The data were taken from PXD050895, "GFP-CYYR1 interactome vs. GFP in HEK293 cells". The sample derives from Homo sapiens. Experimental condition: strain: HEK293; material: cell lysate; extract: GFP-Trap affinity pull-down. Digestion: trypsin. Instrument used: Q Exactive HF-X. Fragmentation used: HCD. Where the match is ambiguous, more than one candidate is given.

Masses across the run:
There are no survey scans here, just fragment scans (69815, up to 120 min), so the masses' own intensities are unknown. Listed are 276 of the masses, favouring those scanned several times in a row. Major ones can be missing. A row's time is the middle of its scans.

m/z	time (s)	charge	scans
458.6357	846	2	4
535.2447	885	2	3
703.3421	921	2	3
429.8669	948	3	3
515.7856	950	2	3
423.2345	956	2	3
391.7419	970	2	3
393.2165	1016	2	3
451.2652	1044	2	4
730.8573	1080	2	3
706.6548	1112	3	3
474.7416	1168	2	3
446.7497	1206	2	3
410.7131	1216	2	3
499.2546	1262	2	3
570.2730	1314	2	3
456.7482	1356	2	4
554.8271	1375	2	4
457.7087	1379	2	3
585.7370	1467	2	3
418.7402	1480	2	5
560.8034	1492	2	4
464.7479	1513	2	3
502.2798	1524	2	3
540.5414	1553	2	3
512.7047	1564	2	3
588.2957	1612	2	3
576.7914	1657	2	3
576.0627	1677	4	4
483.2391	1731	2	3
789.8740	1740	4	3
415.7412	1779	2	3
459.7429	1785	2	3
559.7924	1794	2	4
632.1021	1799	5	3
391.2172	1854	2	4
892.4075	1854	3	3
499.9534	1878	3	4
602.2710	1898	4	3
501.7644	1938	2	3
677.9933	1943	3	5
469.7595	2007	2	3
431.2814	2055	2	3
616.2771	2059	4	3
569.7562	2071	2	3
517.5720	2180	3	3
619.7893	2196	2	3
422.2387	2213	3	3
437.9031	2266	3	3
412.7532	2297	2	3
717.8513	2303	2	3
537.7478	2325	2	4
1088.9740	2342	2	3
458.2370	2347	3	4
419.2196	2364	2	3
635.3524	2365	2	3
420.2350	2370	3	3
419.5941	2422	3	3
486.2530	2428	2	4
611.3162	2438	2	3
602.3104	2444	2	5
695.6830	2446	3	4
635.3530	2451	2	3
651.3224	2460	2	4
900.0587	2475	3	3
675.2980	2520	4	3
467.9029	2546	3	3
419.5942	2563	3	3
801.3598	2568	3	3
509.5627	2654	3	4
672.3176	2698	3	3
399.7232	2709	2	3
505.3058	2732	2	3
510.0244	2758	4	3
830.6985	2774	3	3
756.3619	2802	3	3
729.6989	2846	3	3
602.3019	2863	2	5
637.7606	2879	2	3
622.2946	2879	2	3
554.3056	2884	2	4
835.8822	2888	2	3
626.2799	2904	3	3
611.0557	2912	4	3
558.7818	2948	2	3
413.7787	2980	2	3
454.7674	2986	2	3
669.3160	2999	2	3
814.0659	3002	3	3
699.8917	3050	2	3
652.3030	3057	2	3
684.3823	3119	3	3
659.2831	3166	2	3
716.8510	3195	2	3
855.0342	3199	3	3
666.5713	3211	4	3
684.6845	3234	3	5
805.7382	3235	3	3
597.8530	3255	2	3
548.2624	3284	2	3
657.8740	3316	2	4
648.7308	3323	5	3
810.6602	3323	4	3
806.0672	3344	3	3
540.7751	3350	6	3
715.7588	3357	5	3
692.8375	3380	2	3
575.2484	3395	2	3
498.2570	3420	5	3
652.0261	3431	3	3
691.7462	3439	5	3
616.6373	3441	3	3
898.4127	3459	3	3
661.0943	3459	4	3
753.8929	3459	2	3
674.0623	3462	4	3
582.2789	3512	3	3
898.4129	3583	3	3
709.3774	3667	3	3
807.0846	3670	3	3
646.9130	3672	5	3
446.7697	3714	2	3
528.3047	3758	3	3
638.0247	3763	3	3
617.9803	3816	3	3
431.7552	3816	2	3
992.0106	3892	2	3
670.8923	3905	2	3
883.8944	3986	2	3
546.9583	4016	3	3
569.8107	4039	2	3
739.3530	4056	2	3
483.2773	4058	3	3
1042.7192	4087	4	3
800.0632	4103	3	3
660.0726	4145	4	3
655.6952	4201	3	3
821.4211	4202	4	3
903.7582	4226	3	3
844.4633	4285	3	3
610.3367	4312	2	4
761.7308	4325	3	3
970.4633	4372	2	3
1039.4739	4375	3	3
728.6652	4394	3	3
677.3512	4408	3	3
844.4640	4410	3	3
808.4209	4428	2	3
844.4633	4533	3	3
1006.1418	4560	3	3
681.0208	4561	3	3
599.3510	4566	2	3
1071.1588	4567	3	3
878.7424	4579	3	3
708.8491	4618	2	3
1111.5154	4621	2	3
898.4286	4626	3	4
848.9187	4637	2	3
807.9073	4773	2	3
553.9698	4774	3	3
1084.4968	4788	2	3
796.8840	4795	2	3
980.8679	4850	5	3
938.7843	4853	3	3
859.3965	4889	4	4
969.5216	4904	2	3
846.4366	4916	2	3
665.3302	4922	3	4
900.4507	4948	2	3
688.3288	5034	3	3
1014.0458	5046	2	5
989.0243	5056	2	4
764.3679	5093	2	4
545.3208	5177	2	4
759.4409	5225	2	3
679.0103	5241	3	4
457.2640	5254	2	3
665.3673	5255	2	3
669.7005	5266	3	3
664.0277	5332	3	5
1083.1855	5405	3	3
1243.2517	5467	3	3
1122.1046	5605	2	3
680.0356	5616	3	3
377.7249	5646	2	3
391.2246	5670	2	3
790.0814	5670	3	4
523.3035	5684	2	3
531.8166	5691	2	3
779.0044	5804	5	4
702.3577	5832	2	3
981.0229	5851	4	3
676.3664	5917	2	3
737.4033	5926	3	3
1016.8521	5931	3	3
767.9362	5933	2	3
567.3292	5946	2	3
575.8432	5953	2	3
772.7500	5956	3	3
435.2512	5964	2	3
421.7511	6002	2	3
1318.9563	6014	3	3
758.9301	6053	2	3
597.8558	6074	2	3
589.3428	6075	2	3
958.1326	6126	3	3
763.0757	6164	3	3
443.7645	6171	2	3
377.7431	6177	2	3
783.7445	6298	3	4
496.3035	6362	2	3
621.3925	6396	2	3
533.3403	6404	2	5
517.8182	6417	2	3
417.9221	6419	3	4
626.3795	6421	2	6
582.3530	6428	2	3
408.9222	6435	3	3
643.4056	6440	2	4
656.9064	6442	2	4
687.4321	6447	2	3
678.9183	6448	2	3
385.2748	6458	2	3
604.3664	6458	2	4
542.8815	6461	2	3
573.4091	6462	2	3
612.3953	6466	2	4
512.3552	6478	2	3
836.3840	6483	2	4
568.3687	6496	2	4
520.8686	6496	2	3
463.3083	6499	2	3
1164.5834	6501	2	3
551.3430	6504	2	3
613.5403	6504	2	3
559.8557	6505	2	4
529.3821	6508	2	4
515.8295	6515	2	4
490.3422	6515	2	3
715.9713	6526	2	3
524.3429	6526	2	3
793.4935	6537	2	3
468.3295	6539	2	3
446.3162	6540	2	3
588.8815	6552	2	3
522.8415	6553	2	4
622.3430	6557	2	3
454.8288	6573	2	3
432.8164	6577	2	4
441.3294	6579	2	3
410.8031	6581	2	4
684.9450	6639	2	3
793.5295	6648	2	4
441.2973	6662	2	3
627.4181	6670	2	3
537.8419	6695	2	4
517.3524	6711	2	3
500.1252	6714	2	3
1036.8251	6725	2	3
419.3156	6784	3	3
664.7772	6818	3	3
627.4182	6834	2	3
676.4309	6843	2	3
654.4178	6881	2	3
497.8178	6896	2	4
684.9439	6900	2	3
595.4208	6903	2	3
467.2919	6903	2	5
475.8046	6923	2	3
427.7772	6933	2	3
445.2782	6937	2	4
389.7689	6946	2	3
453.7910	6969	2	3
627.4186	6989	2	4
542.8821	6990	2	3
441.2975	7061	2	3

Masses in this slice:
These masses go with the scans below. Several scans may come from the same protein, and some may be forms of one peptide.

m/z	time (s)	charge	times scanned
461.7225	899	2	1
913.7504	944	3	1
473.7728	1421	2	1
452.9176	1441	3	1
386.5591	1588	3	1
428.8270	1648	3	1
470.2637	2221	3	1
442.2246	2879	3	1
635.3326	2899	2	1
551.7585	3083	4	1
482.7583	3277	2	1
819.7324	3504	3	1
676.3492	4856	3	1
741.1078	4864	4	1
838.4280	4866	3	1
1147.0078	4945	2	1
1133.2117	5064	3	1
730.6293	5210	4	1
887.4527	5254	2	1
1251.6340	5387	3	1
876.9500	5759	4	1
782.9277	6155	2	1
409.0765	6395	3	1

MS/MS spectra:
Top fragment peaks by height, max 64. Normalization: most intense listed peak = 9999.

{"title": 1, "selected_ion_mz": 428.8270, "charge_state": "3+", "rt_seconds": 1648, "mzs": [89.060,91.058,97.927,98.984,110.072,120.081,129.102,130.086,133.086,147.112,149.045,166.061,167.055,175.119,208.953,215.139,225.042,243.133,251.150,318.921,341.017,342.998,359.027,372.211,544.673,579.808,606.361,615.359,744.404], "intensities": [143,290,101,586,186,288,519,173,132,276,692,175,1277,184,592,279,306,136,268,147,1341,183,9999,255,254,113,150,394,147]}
Proposed sequence: no peptide assigned

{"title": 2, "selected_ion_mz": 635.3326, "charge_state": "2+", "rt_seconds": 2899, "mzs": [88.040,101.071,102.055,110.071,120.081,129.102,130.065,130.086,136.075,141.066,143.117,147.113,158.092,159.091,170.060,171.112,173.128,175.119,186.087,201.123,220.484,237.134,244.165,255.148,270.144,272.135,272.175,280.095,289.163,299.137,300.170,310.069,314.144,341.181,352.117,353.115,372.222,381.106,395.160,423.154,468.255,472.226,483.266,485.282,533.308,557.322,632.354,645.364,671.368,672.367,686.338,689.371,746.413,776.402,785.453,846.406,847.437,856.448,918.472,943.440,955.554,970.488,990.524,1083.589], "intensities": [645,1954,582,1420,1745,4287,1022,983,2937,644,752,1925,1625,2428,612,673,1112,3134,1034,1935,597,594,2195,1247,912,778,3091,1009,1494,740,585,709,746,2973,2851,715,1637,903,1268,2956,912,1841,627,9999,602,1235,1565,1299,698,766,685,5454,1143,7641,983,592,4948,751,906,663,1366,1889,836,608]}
Proposed sequence: WLNGLENAPQK, fairly confident
What each peak is:
101.071: imm(Q)
102.055: imm(E)
129.102: y1-H2O
130.086: y1-NH3
147.113: y1
159.091: imm(W)
272.175: a2
300.170: b2
372.222: y3
686.338: y6
856.448: y8
970.488: y9
1083.589: y10

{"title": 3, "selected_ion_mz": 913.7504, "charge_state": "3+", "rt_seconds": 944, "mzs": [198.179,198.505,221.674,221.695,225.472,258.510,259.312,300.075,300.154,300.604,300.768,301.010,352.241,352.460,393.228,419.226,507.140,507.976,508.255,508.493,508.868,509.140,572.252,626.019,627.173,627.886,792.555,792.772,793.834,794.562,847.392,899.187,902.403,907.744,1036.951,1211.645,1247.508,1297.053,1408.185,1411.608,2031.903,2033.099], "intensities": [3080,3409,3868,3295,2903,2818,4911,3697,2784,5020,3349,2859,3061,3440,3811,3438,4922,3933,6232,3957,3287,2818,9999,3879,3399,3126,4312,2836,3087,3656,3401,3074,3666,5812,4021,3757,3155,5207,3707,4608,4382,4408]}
Proposed sequence: none found

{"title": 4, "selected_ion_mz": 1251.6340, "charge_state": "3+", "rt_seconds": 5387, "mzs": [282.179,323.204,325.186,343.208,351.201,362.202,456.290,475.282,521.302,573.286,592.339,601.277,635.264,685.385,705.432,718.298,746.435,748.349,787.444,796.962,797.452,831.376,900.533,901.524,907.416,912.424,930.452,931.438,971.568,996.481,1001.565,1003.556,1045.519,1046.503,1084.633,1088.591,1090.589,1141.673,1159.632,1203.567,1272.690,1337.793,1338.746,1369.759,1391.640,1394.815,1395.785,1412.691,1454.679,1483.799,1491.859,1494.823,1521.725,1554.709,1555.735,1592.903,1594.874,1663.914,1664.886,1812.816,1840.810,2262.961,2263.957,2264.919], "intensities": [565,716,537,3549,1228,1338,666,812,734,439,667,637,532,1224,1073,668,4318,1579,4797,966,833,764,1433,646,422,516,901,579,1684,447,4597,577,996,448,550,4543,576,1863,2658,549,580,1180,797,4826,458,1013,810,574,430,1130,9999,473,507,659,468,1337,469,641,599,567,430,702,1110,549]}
Proposed sequence: ADTSSQGALVFLSKDYEIESQNPLASPTNTLLGSAK, fairly confident
What each peak is:
282.179: int. PLA
325.186: int. NPL
362.202: y4
475.282: y5
685.385: y14++
718.298: b8
831.376: b9
912.424: b10-H2O
930.452: b10
1001.565: y10
1088.591: y11
1159.632: y12
1369.759: y14
1483.799: y15

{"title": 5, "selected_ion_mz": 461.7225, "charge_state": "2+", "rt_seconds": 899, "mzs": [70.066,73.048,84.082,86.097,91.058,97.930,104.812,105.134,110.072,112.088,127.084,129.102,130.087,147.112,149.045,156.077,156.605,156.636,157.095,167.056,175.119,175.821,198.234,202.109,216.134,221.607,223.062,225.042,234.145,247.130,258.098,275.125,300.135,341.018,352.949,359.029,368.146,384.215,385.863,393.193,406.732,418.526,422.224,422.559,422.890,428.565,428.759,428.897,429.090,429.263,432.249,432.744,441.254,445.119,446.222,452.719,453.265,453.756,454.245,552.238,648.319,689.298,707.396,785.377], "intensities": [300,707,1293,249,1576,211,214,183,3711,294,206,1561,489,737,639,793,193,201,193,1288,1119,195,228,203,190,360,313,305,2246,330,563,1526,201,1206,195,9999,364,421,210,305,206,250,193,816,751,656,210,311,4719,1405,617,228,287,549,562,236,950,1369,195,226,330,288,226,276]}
Proposed sequence: HHTTPDSK, confident
What each peak is:
70.066: imm(P)
84.082: imm(K-NH3)
110.072: imm(H)
129.102: y1-H2O
130.087: y1-NH3
147.112: y1
216.134: y2-H2O
234.145: y2
247.130: a2
275.125: b2
393.193: y7++
446.222: y4
452.719: parent-H2O++
648.319: y6
689.298: b6
785.377: y7

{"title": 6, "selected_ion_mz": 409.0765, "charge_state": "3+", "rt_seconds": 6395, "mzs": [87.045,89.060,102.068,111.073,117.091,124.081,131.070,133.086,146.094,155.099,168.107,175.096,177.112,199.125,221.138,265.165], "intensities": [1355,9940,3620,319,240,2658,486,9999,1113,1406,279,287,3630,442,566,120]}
Proposed sequence: unassigned

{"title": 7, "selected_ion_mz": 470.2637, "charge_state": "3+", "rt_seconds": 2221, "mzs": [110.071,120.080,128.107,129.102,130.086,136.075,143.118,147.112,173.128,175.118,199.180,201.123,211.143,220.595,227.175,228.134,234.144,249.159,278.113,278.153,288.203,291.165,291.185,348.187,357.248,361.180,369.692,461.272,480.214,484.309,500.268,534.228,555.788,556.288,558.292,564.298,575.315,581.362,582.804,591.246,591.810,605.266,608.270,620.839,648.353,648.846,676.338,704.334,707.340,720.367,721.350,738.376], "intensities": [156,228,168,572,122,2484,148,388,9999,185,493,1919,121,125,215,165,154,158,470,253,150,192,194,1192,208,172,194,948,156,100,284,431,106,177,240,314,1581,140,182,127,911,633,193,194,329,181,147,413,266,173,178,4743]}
Proposed sequence: ILATAGWDHRIR, fairly confident
What each peak is:
110.071: imm(H)
175.118: y1
199.180: a2
227.175: b2
288.203: y2
291.185: y4++
556.288: y9++
581.362: y4
582.804: y10-H2O++
591.810: y10++
648.353: y11++
Probably co-isolated: RFDDAVVQSDMK (3+, m/z 470.89): y1 147.112, y2 278.153, y4 480.214, b4 534.228, b5 605.266, y5 608.270, b6 704.334, y6 707.340

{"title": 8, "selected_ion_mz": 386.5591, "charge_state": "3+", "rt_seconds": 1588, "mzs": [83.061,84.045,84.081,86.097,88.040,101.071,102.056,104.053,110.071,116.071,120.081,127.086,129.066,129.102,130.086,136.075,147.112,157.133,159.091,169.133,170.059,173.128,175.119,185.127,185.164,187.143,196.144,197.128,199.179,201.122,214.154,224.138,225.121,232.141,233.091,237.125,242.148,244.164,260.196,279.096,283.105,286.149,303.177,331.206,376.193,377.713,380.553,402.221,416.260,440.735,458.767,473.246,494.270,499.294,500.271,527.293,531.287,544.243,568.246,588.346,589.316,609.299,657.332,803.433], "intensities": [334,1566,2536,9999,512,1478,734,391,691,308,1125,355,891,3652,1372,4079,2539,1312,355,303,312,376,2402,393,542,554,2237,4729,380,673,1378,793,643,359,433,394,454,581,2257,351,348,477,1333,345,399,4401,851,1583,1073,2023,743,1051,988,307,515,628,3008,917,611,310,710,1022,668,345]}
Proposed sequence: QLLSQGRDLK, confident
What each peak is:
84.045: imm(Q-NH3)
84.081: imm(K-NH3)
86.097: imm(L/I)
88.040: imm(D)
101.071: a1
129.102: y1-H2O
130.086: y1-NH3
147.112: y1
214.154: a2
224.138: b2-H2O
225.121: b2-NH3
242.148: b2
260.196: y2
380.553: parent-H2O+++
402.221: y7++
440.735: b8-H2O++
458.767: y8++
588.346: y5
803.433: y7

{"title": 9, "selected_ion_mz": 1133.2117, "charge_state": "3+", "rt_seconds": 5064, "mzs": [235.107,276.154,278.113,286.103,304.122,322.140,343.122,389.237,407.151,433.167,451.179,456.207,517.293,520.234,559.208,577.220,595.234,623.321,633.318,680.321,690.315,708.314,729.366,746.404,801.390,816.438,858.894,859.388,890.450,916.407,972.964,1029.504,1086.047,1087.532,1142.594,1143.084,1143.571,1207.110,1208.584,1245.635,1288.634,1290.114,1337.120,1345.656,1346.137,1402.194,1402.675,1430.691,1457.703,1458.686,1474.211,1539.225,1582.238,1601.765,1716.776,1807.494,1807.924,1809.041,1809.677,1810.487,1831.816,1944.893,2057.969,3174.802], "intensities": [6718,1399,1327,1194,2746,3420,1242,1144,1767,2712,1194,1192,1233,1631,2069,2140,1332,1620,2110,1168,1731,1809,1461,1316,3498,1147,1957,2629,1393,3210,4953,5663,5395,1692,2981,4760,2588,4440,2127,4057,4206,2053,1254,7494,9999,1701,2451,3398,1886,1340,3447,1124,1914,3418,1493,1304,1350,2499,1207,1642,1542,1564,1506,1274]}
Proposed sequence: SFSESGINYEIIIIDDGSPDGTRDVAEQLEK, confident
What each peak is:
235.107: b2
276.154: y2
278.113: int. NY
304.122: b3-H2O
322.140: b3
389.237: y3
407.151: int. NYE
433.167: b4-H2O
451.179: b4
517.293: y4
520.234: int. INYE
577.220: b6-H2O
595.234: b6
623.321: y11++
680.321: a7
690.315: b7-H2O
708.314: b7
729.366: y13++
801.390: y15++
816.438: y7
858.894: y16++
859.388: y16++ M+1
916.407: y17++
972.964: y18++
1029.504: y19++
1086.047: y20++
1142.594: y21++
1207.110: y22++
1245.635: y11
1288.634: y23++
1337.120: y24-NH3++
1345.656: y24++
1402.194: y25++
1430.691: y26++
1457.703: y13
1474.211: y27++
1582.238: y29++
1601.765: y15
1716.776: y16
1831.816: y17
1944.893: y18
2057.969: y19

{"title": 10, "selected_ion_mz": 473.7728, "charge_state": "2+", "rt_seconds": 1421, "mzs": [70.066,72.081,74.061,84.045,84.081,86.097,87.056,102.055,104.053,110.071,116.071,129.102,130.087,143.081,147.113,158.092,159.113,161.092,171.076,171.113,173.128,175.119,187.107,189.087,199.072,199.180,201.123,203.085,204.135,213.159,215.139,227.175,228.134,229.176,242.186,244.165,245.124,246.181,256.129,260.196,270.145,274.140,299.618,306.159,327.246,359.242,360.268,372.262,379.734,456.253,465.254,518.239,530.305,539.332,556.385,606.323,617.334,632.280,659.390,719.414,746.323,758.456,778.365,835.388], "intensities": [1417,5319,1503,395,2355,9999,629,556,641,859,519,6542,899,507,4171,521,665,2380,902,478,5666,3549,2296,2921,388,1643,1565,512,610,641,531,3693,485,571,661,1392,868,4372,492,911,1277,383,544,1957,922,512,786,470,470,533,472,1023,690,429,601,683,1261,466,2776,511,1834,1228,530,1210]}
Proposed sequence: TSVCALKPK, confident
What each peak is:
70.066: imm(P)
72.081: imm(V)
74.061: a1
84.081: imm(K-NH3)
86.097: imm(L/I)
129.102: y1-H2O
130.087: y1-NH3
147.113: y1
161.092: a2
171.076: b2-H2O
189.087: b2
244.165: y2
270.145: b3-H2O
372.262: y3
379.734: y7++
465.254: parent-NH3++
556.385: y5
659.390: y6
758.456: y7

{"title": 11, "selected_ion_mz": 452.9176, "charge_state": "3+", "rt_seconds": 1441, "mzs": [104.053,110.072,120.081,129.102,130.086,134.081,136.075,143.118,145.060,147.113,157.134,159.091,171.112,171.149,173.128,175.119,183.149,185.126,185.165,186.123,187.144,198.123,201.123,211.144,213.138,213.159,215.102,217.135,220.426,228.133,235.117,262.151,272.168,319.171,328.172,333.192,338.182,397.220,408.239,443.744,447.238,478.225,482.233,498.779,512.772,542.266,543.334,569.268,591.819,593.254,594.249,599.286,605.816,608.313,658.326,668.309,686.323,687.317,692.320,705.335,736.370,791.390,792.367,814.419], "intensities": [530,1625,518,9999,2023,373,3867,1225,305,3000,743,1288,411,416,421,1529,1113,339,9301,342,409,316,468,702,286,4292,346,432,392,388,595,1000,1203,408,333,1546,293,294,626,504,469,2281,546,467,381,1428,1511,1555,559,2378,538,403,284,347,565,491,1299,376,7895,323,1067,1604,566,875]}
Proposed sequence: GNRVDGSKPIWK, confident
What each peak is:
129.102: y1-H2O
130.086: y1-NH3
147.113: y1
159.091: imm(W)
272.168: y4++
328.172: b3
333.192: y2
397.220: int. PIW
408.239: y7++
447.238: parent-NH3+++
512.772: b10++
542.266: b5
543.334: y4
599.286: b6
605.816: b11++
658.326: a7
668.309: b7-H2O
686.323: b7
814.419: b8
Probably co-isolated: IVVDSESR (2+, m/z 452.74): y1 175.119, b2 213.159, y2 262.151, y4 478.225, y5 593.254, y6 692.320, y7 791.390

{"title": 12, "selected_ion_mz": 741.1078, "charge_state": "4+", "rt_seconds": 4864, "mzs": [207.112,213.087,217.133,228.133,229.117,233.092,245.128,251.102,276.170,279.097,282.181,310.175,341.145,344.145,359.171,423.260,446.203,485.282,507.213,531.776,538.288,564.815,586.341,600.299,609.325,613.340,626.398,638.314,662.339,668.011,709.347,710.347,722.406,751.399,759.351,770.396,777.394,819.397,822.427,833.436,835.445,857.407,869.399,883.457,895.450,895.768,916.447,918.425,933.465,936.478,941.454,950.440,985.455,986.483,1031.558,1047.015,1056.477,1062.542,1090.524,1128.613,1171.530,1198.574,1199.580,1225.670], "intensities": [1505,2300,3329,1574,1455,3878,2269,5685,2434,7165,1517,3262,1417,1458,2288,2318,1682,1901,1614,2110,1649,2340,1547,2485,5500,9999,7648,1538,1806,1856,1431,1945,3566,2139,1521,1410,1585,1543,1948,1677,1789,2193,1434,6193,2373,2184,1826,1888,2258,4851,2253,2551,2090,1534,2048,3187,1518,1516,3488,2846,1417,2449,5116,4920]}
Proposed sequence: YDLDFKSPDDPSRYISPDQLADLYK, confident
What each peak is:
251.102: a2
279.097: b2
310.175: y2
341.145: int. PDQ
344.145: int. DLD
423.260: y3
507.213: b4
531.776: y9++
538.288: y4
609.325: y5
722.406: y6
833.436: y7-NH3
857.407: y22+++
869.399: b7
883.457: y15++
933.465: y24+++
950.440: b16++
1047.015: y18++
1056.477: b18++
1062.542: y9
1090.524: y19++

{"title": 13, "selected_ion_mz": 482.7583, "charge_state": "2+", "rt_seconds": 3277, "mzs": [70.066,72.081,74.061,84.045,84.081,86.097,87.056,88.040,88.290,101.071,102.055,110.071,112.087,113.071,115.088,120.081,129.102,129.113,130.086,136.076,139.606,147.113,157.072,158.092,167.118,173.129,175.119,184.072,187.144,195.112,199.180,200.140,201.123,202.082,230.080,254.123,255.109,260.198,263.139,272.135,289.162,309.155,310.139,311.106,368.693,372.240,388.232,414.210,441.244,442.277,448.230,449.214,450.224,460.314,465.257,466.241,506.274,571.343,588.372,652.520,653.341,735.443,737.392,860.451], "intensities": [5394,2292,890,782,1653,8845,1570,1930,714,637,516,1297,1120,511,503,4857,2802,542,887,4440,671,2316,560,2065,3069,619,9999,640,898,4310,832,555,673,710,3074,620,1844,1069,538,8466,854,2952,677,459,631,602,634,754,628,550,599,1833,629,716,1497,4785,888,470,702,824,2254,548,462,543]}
Proposed sequence: NDFQSLLK, confident
What each peak is:
84.045: imm(Q-NH3)
84.081: imm(K-NH3)
86.097: imm(L/I)
87.056: a1
88.040: imm(D)
101.071: imm(Q)
120.081: imm(F)
129.102: y1-H2O
130.086: y1-NH3
147.113: y1
202.082: a2
230.080: b2
260.198: y2
460.314: y4
571.343: y5-NH3
588.372: y5
735.443: y6

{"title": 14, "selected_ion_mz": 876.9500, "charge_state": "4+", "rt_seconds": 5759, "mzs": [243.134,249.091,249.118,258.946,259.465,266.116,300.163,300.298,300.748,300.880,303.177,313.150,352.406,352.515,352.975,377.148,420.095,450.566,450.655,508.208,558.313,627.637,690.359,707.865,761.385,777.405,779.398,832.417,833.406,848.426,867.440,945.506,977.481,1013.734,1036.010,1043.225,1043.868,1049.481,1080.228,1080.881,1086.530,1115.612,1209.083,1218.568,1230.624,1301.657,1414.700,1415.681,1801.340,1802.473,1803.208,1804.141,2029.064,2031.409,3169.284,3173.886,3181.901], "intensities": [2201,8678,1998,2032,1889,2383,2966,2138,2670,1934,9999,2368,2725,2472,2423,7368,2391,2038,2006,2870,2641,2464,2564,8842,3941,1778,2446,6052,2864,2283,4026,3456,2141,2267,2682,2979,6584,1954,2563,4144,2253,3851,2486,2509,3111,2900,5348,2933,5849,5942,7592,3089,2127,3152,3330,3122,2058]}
Proposed sequence: TM[Oxidation]QPLAVLAFHSAAVQCVAFTADGLLAAGSKDQR via the M+1 peak, fairly confident
What each peak is:
249.091: b2
303.177: y2
313.150: b3-CH4SO
377.148: b3
558.313: y11++
690.359: y6
761.385: y7
777.405: b15++
832.417: y8
945.506: y9
1043.225: y31+++
1115.612: y11
1230.624: y12
1301.657: y13

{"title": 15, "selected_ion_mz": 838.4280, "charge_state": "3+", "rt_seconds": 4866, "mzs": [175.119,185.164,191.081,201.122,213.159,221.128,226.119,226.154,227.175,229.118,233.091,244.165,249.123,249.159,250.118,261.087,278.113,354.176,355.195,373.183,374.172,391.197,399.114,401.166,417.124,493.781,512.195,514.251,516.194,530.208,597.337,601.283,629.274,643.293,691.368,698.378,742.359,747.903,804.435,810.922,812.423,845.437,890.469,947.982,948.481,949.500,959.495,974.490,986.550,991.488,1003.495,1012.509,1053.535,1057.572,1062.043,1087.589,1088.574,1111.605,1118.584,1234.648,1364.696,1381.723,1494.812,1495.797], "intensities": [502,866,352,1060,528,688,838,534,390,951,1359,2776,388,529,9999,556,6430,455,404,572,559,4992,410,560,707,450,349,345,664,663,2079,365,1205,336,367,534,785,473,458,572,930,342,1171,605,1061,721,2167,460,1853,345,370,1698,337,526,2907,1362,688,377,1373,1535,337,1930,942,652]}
Proposed sequence: NYIVEDGDIIFFKFNTPQQPK, confident
What each peak is:
185.164: int. IV-CO
201.122: int. VE-CO
213.159: int. IV
226.119: int. PQ
226.154: y2-H2O
227.175: int. II
229.118: int. VE
244.165: y2
250.118: a2
261.087: b2-NH3
278.113: b2
354.176: int. PQQ
355.195: y3-NH3
373.183: b3-H2O
374.172: b3-NH3
391.197: b3
401.166: int. VEDG
417.124: int. EDGD
597.337: y5
691.368: y11++
698.378: y6
747.903: y12++
804.435: y13++
812.423: y7
890.469: y15++
947.982: y16++
948.481: y16++ M+1
959.495: y8
1003.495: y17-H2O++
1012.509: y17++
1053.535: y18-NH3++
1062.043: y18++
1087.589: y9
1118.584: y19++
1234.648: y10
1364.696: y11-NH3
1381.723: y11
1494.812: y12

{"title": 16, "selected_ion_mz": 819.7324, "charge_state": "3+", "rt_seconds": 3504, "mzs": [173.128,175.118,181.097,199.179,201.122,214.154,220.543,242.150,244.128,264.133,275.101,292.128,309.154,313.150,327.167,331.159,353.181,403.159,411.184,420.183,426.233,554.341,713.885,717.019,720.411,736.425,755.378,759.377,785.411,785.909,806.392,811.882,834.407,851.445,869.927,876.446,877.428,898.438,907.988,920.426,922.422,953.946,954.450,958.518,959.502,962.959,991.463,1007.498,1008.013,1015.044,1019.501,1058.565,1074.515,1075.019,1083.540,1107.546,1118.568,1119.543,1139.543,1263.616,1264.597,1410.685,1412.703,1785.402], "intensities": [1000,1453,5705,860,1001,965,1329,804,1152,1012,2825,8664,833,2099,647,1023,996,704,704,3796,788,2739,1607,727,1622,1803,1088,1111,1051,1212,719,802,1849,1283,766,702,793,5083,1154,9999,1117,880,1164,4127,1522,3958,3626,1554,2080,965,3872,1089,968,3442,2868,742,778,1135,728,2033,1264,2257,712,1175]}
Proposed sequence: YQQLEGAGTVFGSKAPGPAMYER, confident
What each peak is:
173.128: int. TV-CO
175.118: y1
201.122: int. TV
214.154: int. QL-CO
242.150: int. QL
264.133: a2
275.101: b2-NH3
292.128: b2
403.159: b3-NH3
420.183: b3
755.378: y14++
834.407: y16++
869.927: y17++
898.438: y18++
920.426: y8
953.946: y19-H2O++
954.450: y19-NH3++
962.959: y19++
991.463: y9
1019.501: y20++
1074.515: y21-H2O++
1075.019: y21-NH3++
1083.540: y21++
1119.543: y10
1263.616: y12
1410.685: y13

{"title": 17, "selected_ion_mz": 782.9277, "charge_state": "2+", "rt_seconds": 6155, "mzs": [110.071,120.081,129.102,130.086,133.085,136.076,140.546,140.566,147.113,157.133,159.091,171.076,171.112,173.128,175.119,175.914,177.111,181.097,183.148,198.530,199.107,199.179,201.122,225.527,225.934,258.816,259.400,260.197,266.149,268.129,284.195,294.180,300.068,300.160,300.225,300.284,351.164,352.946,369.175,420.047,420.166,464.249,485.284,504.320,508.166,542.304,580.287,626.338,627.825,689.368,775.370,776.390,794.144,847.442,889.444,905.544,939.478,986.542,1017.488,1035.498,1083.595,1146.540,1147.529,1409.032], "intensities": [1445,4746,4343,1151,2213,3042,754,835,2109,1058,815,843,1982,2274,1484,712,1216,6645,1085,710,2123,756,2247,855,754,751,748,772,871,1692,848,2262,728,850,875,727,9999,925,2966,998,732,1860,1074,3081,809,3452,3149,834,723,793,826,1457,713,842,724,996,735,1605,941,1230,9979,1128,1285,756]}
Proposed sequence: [Acetyl]-GAPTLPPAWQPFLK, confident
What each peak is:
120.081: imm(F)
129.102: y1-H2O
130.086: y1-NH3
147.113: y1
159.091: imm(W)
171.076: b2
171.112: int. PT-CO
181.097: int. PT-H2O
199.107: int. PT
260.197: y2
266.149: int. PPA
268.129: b3
351.164: b4-H2O
369.175: b4
464.249: b5-H2O
504.320: y4
542.304: y9++
580.287: int. PPAWQ
986.542: y8
1083.595: y9

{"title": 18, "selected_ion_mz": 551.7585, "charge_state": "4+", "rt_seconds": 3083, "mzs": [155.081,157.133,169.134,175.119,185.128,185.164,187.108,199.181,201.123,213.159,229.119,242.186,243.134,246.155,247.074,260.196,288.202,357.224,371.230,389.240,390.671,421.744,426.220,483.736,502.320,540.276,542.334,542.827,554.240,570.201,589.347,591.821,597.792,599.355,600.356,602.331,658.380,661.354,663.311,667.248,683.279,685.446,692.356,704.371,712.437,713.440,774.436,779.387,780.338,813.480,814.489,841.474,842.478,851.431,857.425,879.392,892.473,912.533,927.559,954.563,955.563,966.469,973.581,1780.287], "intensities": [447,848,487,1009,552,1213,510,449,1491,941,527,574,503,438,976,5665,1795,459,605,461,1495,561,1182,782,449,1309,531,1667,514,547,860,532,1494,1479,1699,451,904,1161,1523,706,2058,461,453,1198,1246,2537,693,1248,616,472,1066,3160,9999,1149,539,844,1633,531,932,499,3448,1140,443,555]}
Proposed sequence: IACHEEPVMDLDFDSQKAR, confident
What each peak is:
157.133: a2
175.119: y1
185.128: b2
246.155: y2
357.224: y3-NH3
390.671: b7++
426.220: y7++
483.736: y8++
540.276: y9++
554.240: b5
589.347: y5
597.792: y10++
663.311: y11++
683.279: b6
704.371: y6
780.338: b7
851.431: y7
879.392: b8
966.469: y8

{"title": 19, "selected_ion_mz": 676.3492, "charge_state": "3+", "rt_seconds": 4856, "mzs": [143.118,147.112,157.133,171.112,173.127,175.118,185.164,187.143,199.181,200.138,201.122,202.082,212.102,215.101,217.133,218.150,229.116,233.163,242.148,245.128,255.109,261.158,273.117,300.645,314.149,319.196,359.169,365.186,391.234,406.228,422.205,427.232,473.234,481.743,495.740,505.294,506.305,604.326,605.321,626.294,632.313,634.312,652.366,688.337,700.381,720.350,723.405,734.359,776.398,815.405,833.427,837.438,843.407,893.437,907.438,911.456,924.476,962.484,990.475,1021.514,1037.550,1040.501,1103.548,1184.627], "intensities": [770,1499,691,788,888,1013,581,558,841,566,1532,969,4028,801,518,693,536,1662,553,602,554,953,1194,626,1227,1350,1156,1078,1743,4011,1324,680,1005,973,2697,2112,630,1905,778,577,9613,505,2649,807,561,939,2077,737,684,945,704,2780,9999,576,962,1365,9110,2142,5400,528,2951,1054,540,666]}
Proposed sequence: DRVGGFPNFLSNAFVSTAK, confident
What each peak is:
147.112: y1
200.138: y2-H2O
201.122: y2-NH3
202.082: int. SN
212.102: int. PN
217.133: int. FP-CO
218.150: y2
233.163: int. FL-CO
245.128: int. FP
255.109: b2-NH3
261.158: int. FL
273.117: int. SNA
319.196: y3
359.169: int. FPN
365.186: b7++
406.228: y4
422.205: b8++
495.740: b9++
505.294: y5
632.313: b6
652.366: y6
688.337: b13++
723.405: y7
837.438: y8
843.407: b8
924.476: y9
962.484: a9
990.475: b9
1037.550: y10
1103.548: b10
1184.627: y11

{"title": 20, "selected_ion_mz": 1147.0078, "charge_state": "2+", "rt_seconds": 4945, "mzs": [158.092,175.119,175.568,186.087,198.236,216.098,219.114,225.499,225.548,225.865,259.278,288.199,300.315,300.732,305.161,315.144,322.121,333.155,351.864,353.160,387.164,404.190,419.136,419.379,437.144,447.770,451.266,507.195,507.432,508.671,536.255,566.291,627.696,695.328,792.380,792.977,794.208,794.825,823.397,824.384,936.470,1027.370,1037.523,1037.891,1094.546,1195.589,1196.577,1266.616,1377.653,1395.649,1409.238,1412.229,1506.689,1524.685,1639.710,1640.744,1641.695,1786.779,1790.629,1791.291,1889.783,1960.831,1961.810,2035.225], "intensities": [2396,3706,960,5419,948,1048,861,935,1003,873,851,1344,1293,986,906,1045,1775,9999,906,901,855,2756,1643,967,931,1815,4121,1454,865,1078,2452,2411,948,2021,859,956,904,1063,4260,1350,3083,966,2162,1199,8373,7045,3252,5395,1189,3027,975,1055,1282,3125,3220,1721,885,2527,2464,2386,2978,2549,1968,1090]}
Proposed sequence: NAFACFDEEATGTIQEDYLR, confident
What each peak is:
158.092: a2
175.119: y1
186.087: b2
288.199: y2
305.161: a3
315.144: b3-H2O
322.121: int. FAC
333.155: b3
387.164: b4-NH3
404.190: b4
437.144: int. ACFD
451.266: y3
507.195: b5
566.291: y4
695.328: y5
823.397: y6
936.470: y7
1027.370: b9
1037.523: y8
1094.546: y9
1195.589: y10
1266.616: y11
1377.653: y12-H2O
1395.649: y12
1506.689: y13-H2O
1524.685: y13
1639.710: y14
1786.779: y15
1889.783: y16
1960.831: y17

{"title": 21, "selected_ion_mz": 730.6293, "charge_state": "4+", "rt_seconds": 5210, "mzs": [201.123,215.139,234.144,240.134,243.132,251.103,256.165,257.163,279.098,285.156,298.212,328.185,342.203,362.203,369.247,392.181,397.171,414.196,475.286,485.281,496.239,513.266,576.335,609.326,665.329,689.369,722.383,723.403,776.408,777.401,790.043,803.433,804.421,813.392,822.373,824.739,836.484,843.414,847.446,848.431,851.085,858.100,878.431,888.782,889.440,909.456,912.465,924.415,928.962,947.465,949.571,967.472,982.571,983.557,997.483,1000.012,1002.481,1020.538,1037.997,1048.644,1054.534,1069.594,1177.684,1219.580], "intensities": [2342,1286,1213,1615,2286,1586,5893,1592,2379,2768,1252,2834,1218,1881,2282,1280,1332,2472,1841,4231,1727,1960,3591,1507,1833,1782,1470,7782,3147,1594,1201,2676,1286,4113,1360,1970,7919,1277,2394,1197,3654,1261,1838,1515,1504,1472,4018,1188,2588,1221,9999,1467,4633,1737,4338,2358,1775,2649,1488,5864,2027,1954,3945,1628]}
Proposed sequence: AIALIAEMIHTASLVHDDVIDDASSRR, fairly confident
What each peak is:
256.165: b3
298.212: int. IAL
328.185: int. DVI
369.247: b4
665.329: y18+++
813.392: y22+++
851.085: y23+++
878.431: y16++
888.782: y24+++
912.465: y25+++
928.962: y17++
997.483: y18++
1219.580: y22++
Probably co-isolated: GNLEVLLFTIQSK (2+, m/z 731.42): y2 234.144, b3 285.156, y3 362.203, b4 414.196, y4 475.286, b5 513.266, y5 576.335, y6 723.403, y7 836.484, y8 949.571, y10 1177.684

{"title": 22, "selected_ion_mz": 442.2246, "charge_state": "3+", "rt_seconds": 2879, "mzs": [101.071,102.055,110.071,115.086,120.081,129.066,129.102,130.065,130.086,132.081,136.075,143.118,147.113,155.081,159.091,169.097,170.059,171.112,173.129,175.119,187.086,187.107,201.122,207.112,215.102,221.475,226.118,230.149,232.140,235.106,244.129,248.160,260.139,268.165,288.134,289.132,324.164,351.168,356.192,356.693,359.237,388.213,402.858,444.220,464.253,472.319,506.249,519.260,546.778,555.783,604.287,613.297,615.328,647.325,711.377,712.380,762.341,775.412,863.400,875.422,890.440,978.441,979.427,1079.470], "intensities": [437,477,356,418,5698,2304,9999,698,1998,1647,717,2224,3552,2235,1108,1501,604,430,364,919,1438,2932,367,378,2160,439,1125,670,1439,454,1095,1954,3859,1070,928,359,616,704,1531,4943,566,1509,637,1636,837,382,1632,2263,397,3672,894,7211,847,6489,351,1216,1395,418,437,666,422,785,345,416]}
Proposed sequence: VDVFREDLCTK, confident
What each peak is:
102.055: imm(E)
120.081: imm(F)
129.102: y1-H2O
130.086: y1-NH3
147.113: y1
187.107: a2
215.102: b2
230.149: y2-H2O
248.160: y2
351.168: y3
464.253: y4
506.249: y8++
546.778: y9-H2O++
555.783: y9++
604.287: y10-H2O++
613.297: y10++

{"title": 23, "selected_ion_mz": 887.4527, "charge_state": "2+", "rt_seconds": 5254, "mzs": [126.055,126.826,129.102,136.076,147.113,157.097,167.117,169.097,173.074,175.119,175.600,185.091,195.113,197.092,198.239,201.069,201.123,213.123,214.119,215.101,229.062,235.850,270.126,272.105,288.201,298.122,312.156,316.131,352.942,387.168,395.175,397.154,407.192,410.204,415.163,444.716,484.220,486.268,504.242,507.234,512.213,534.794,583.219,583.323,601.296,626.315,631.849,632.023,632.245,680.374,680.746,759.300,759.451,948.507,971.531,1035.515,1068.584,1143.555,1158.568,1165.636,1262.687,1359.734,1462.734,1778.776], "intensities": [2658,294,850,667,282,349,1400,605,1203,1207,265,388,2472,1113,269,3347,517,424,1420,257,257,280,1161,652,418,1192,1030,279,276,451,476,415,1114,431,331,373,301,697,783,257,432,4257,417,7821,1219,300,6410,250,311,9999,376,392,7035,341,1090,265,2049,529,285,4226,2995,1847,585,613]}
Proposed sequence: [Acetyl]-TAPCPPPPPDPQFVLR, confident
What each peak is:
167.117: int. PP-CO
169.097: int. AP
173.074: int. PC-CO
175.119: y1
195.113: int. PP
197.092: b2-H2O
201.069: int. PC
215.101: b2
272.105: int. APC
288.201: y2
298.122: int. PCP
312.156: b3
387.168: a4
395.175: int. PCPP
397.154: b4-H2O
407.192: int. PPPD
415.163: b4
484.220: a5
486.268: y8++
504.242: int. PPPPD
512.213: b5
534.794: y9++
583.323: y10++
601.296: int. PPPPPD
631.849: y11++
680.374: y12++
759.451: y6
971.531: y8
1068.584: y9
1165.636: y10
1262.687: y11
1359.734: y12
1462.734: y13

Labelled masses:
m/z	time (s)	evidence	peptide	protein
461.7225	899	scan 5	HHTTPDSK	PDSS1
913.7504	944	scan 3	unlabelled	-
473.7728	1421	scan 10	TSVCALKPK	GNB1L
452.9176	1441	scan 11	GNRVDGSKPIWK	NUFIP2
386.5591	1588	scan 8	QLLSQGRDLK	GNB1L
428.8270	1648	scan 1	unlabelled	-
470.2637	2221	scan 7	ILATAGWDHRIR	GNB1L
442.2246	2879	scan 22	VDVFREDLCTK	PSME1
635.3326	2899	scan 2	WLNGLENAPQK	SESN1
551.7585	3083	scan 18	IACHEEPVMDLDFDSQKAR	GNB1L
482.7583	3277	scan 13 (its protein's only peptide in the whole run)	NDFQSLLK	BACH1 (rests on one peptide)
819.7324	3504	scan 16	YQQLEGAGTVFGSKAPGPAMYER	MSANTD2
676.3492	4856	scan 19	DRVGGFPNFLSNAFVSTAK	NUDT16L1
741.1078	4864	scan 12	YDLDFKSPDDPSRYISPDQLADLYK	ENO1
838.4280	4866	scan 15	NYIVEDGDIIFFKFNTPQQPK	OLA1
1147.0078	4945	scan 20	NAFACFDEEATGTIQEDYLR	MYL12A (or a close relative)
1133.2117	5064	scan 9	SFSESGINYEIIIIDDGSPDGTRDVAEQLEK	DPM1
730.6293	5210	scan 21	AIALIAEMIHTASLVHDDVIDDASSRR	PDSS1
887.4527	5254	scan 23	[Acetyl]-TAPCPPPPPDPQFVLR	GNB1L
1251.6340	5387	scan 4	ADTSSQGALVFLSKDYEIESQNPLASPTNTLLGSAK	NUFIP2
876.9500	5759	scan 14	TM[Oxidation]QPLAVLAFHSAAVQCVAFTADGLLAAGSKDQR via the M+1 peak	GNB1L
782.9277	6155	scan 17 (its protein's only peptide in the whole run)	[Acetyl]-GAPTLPPAWQPFLK	BIRC5 (rests on one peptide)
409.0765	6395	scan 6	unlabelled	-

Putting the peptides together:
- Scans 4 and 11: 2 peptides of FMR1-interacting protein NUFIP2 (NUFIP2, Q7Z417). These scans cover residues 270-281 and 604-639 of its 695 residues.
- Scans 5 and 21: 2 peptides of All trans-polyprenyl-diphosphate synthase PDSS1 (PDSS1, Q5T2R2). These scans cover residues 78-85 and 164-190 of its 415 residues.
- Scans 7, 8, 10, 14, 18 and 23: 6 peptides of Guanine nucleotide-binding protein subunit beta-like protein 1 (GNB1L, Q9BYB4). These scans cover residues 2-17, 82-91, 149-157, 204-222, 267-278 and 284-317 of its 327 residues.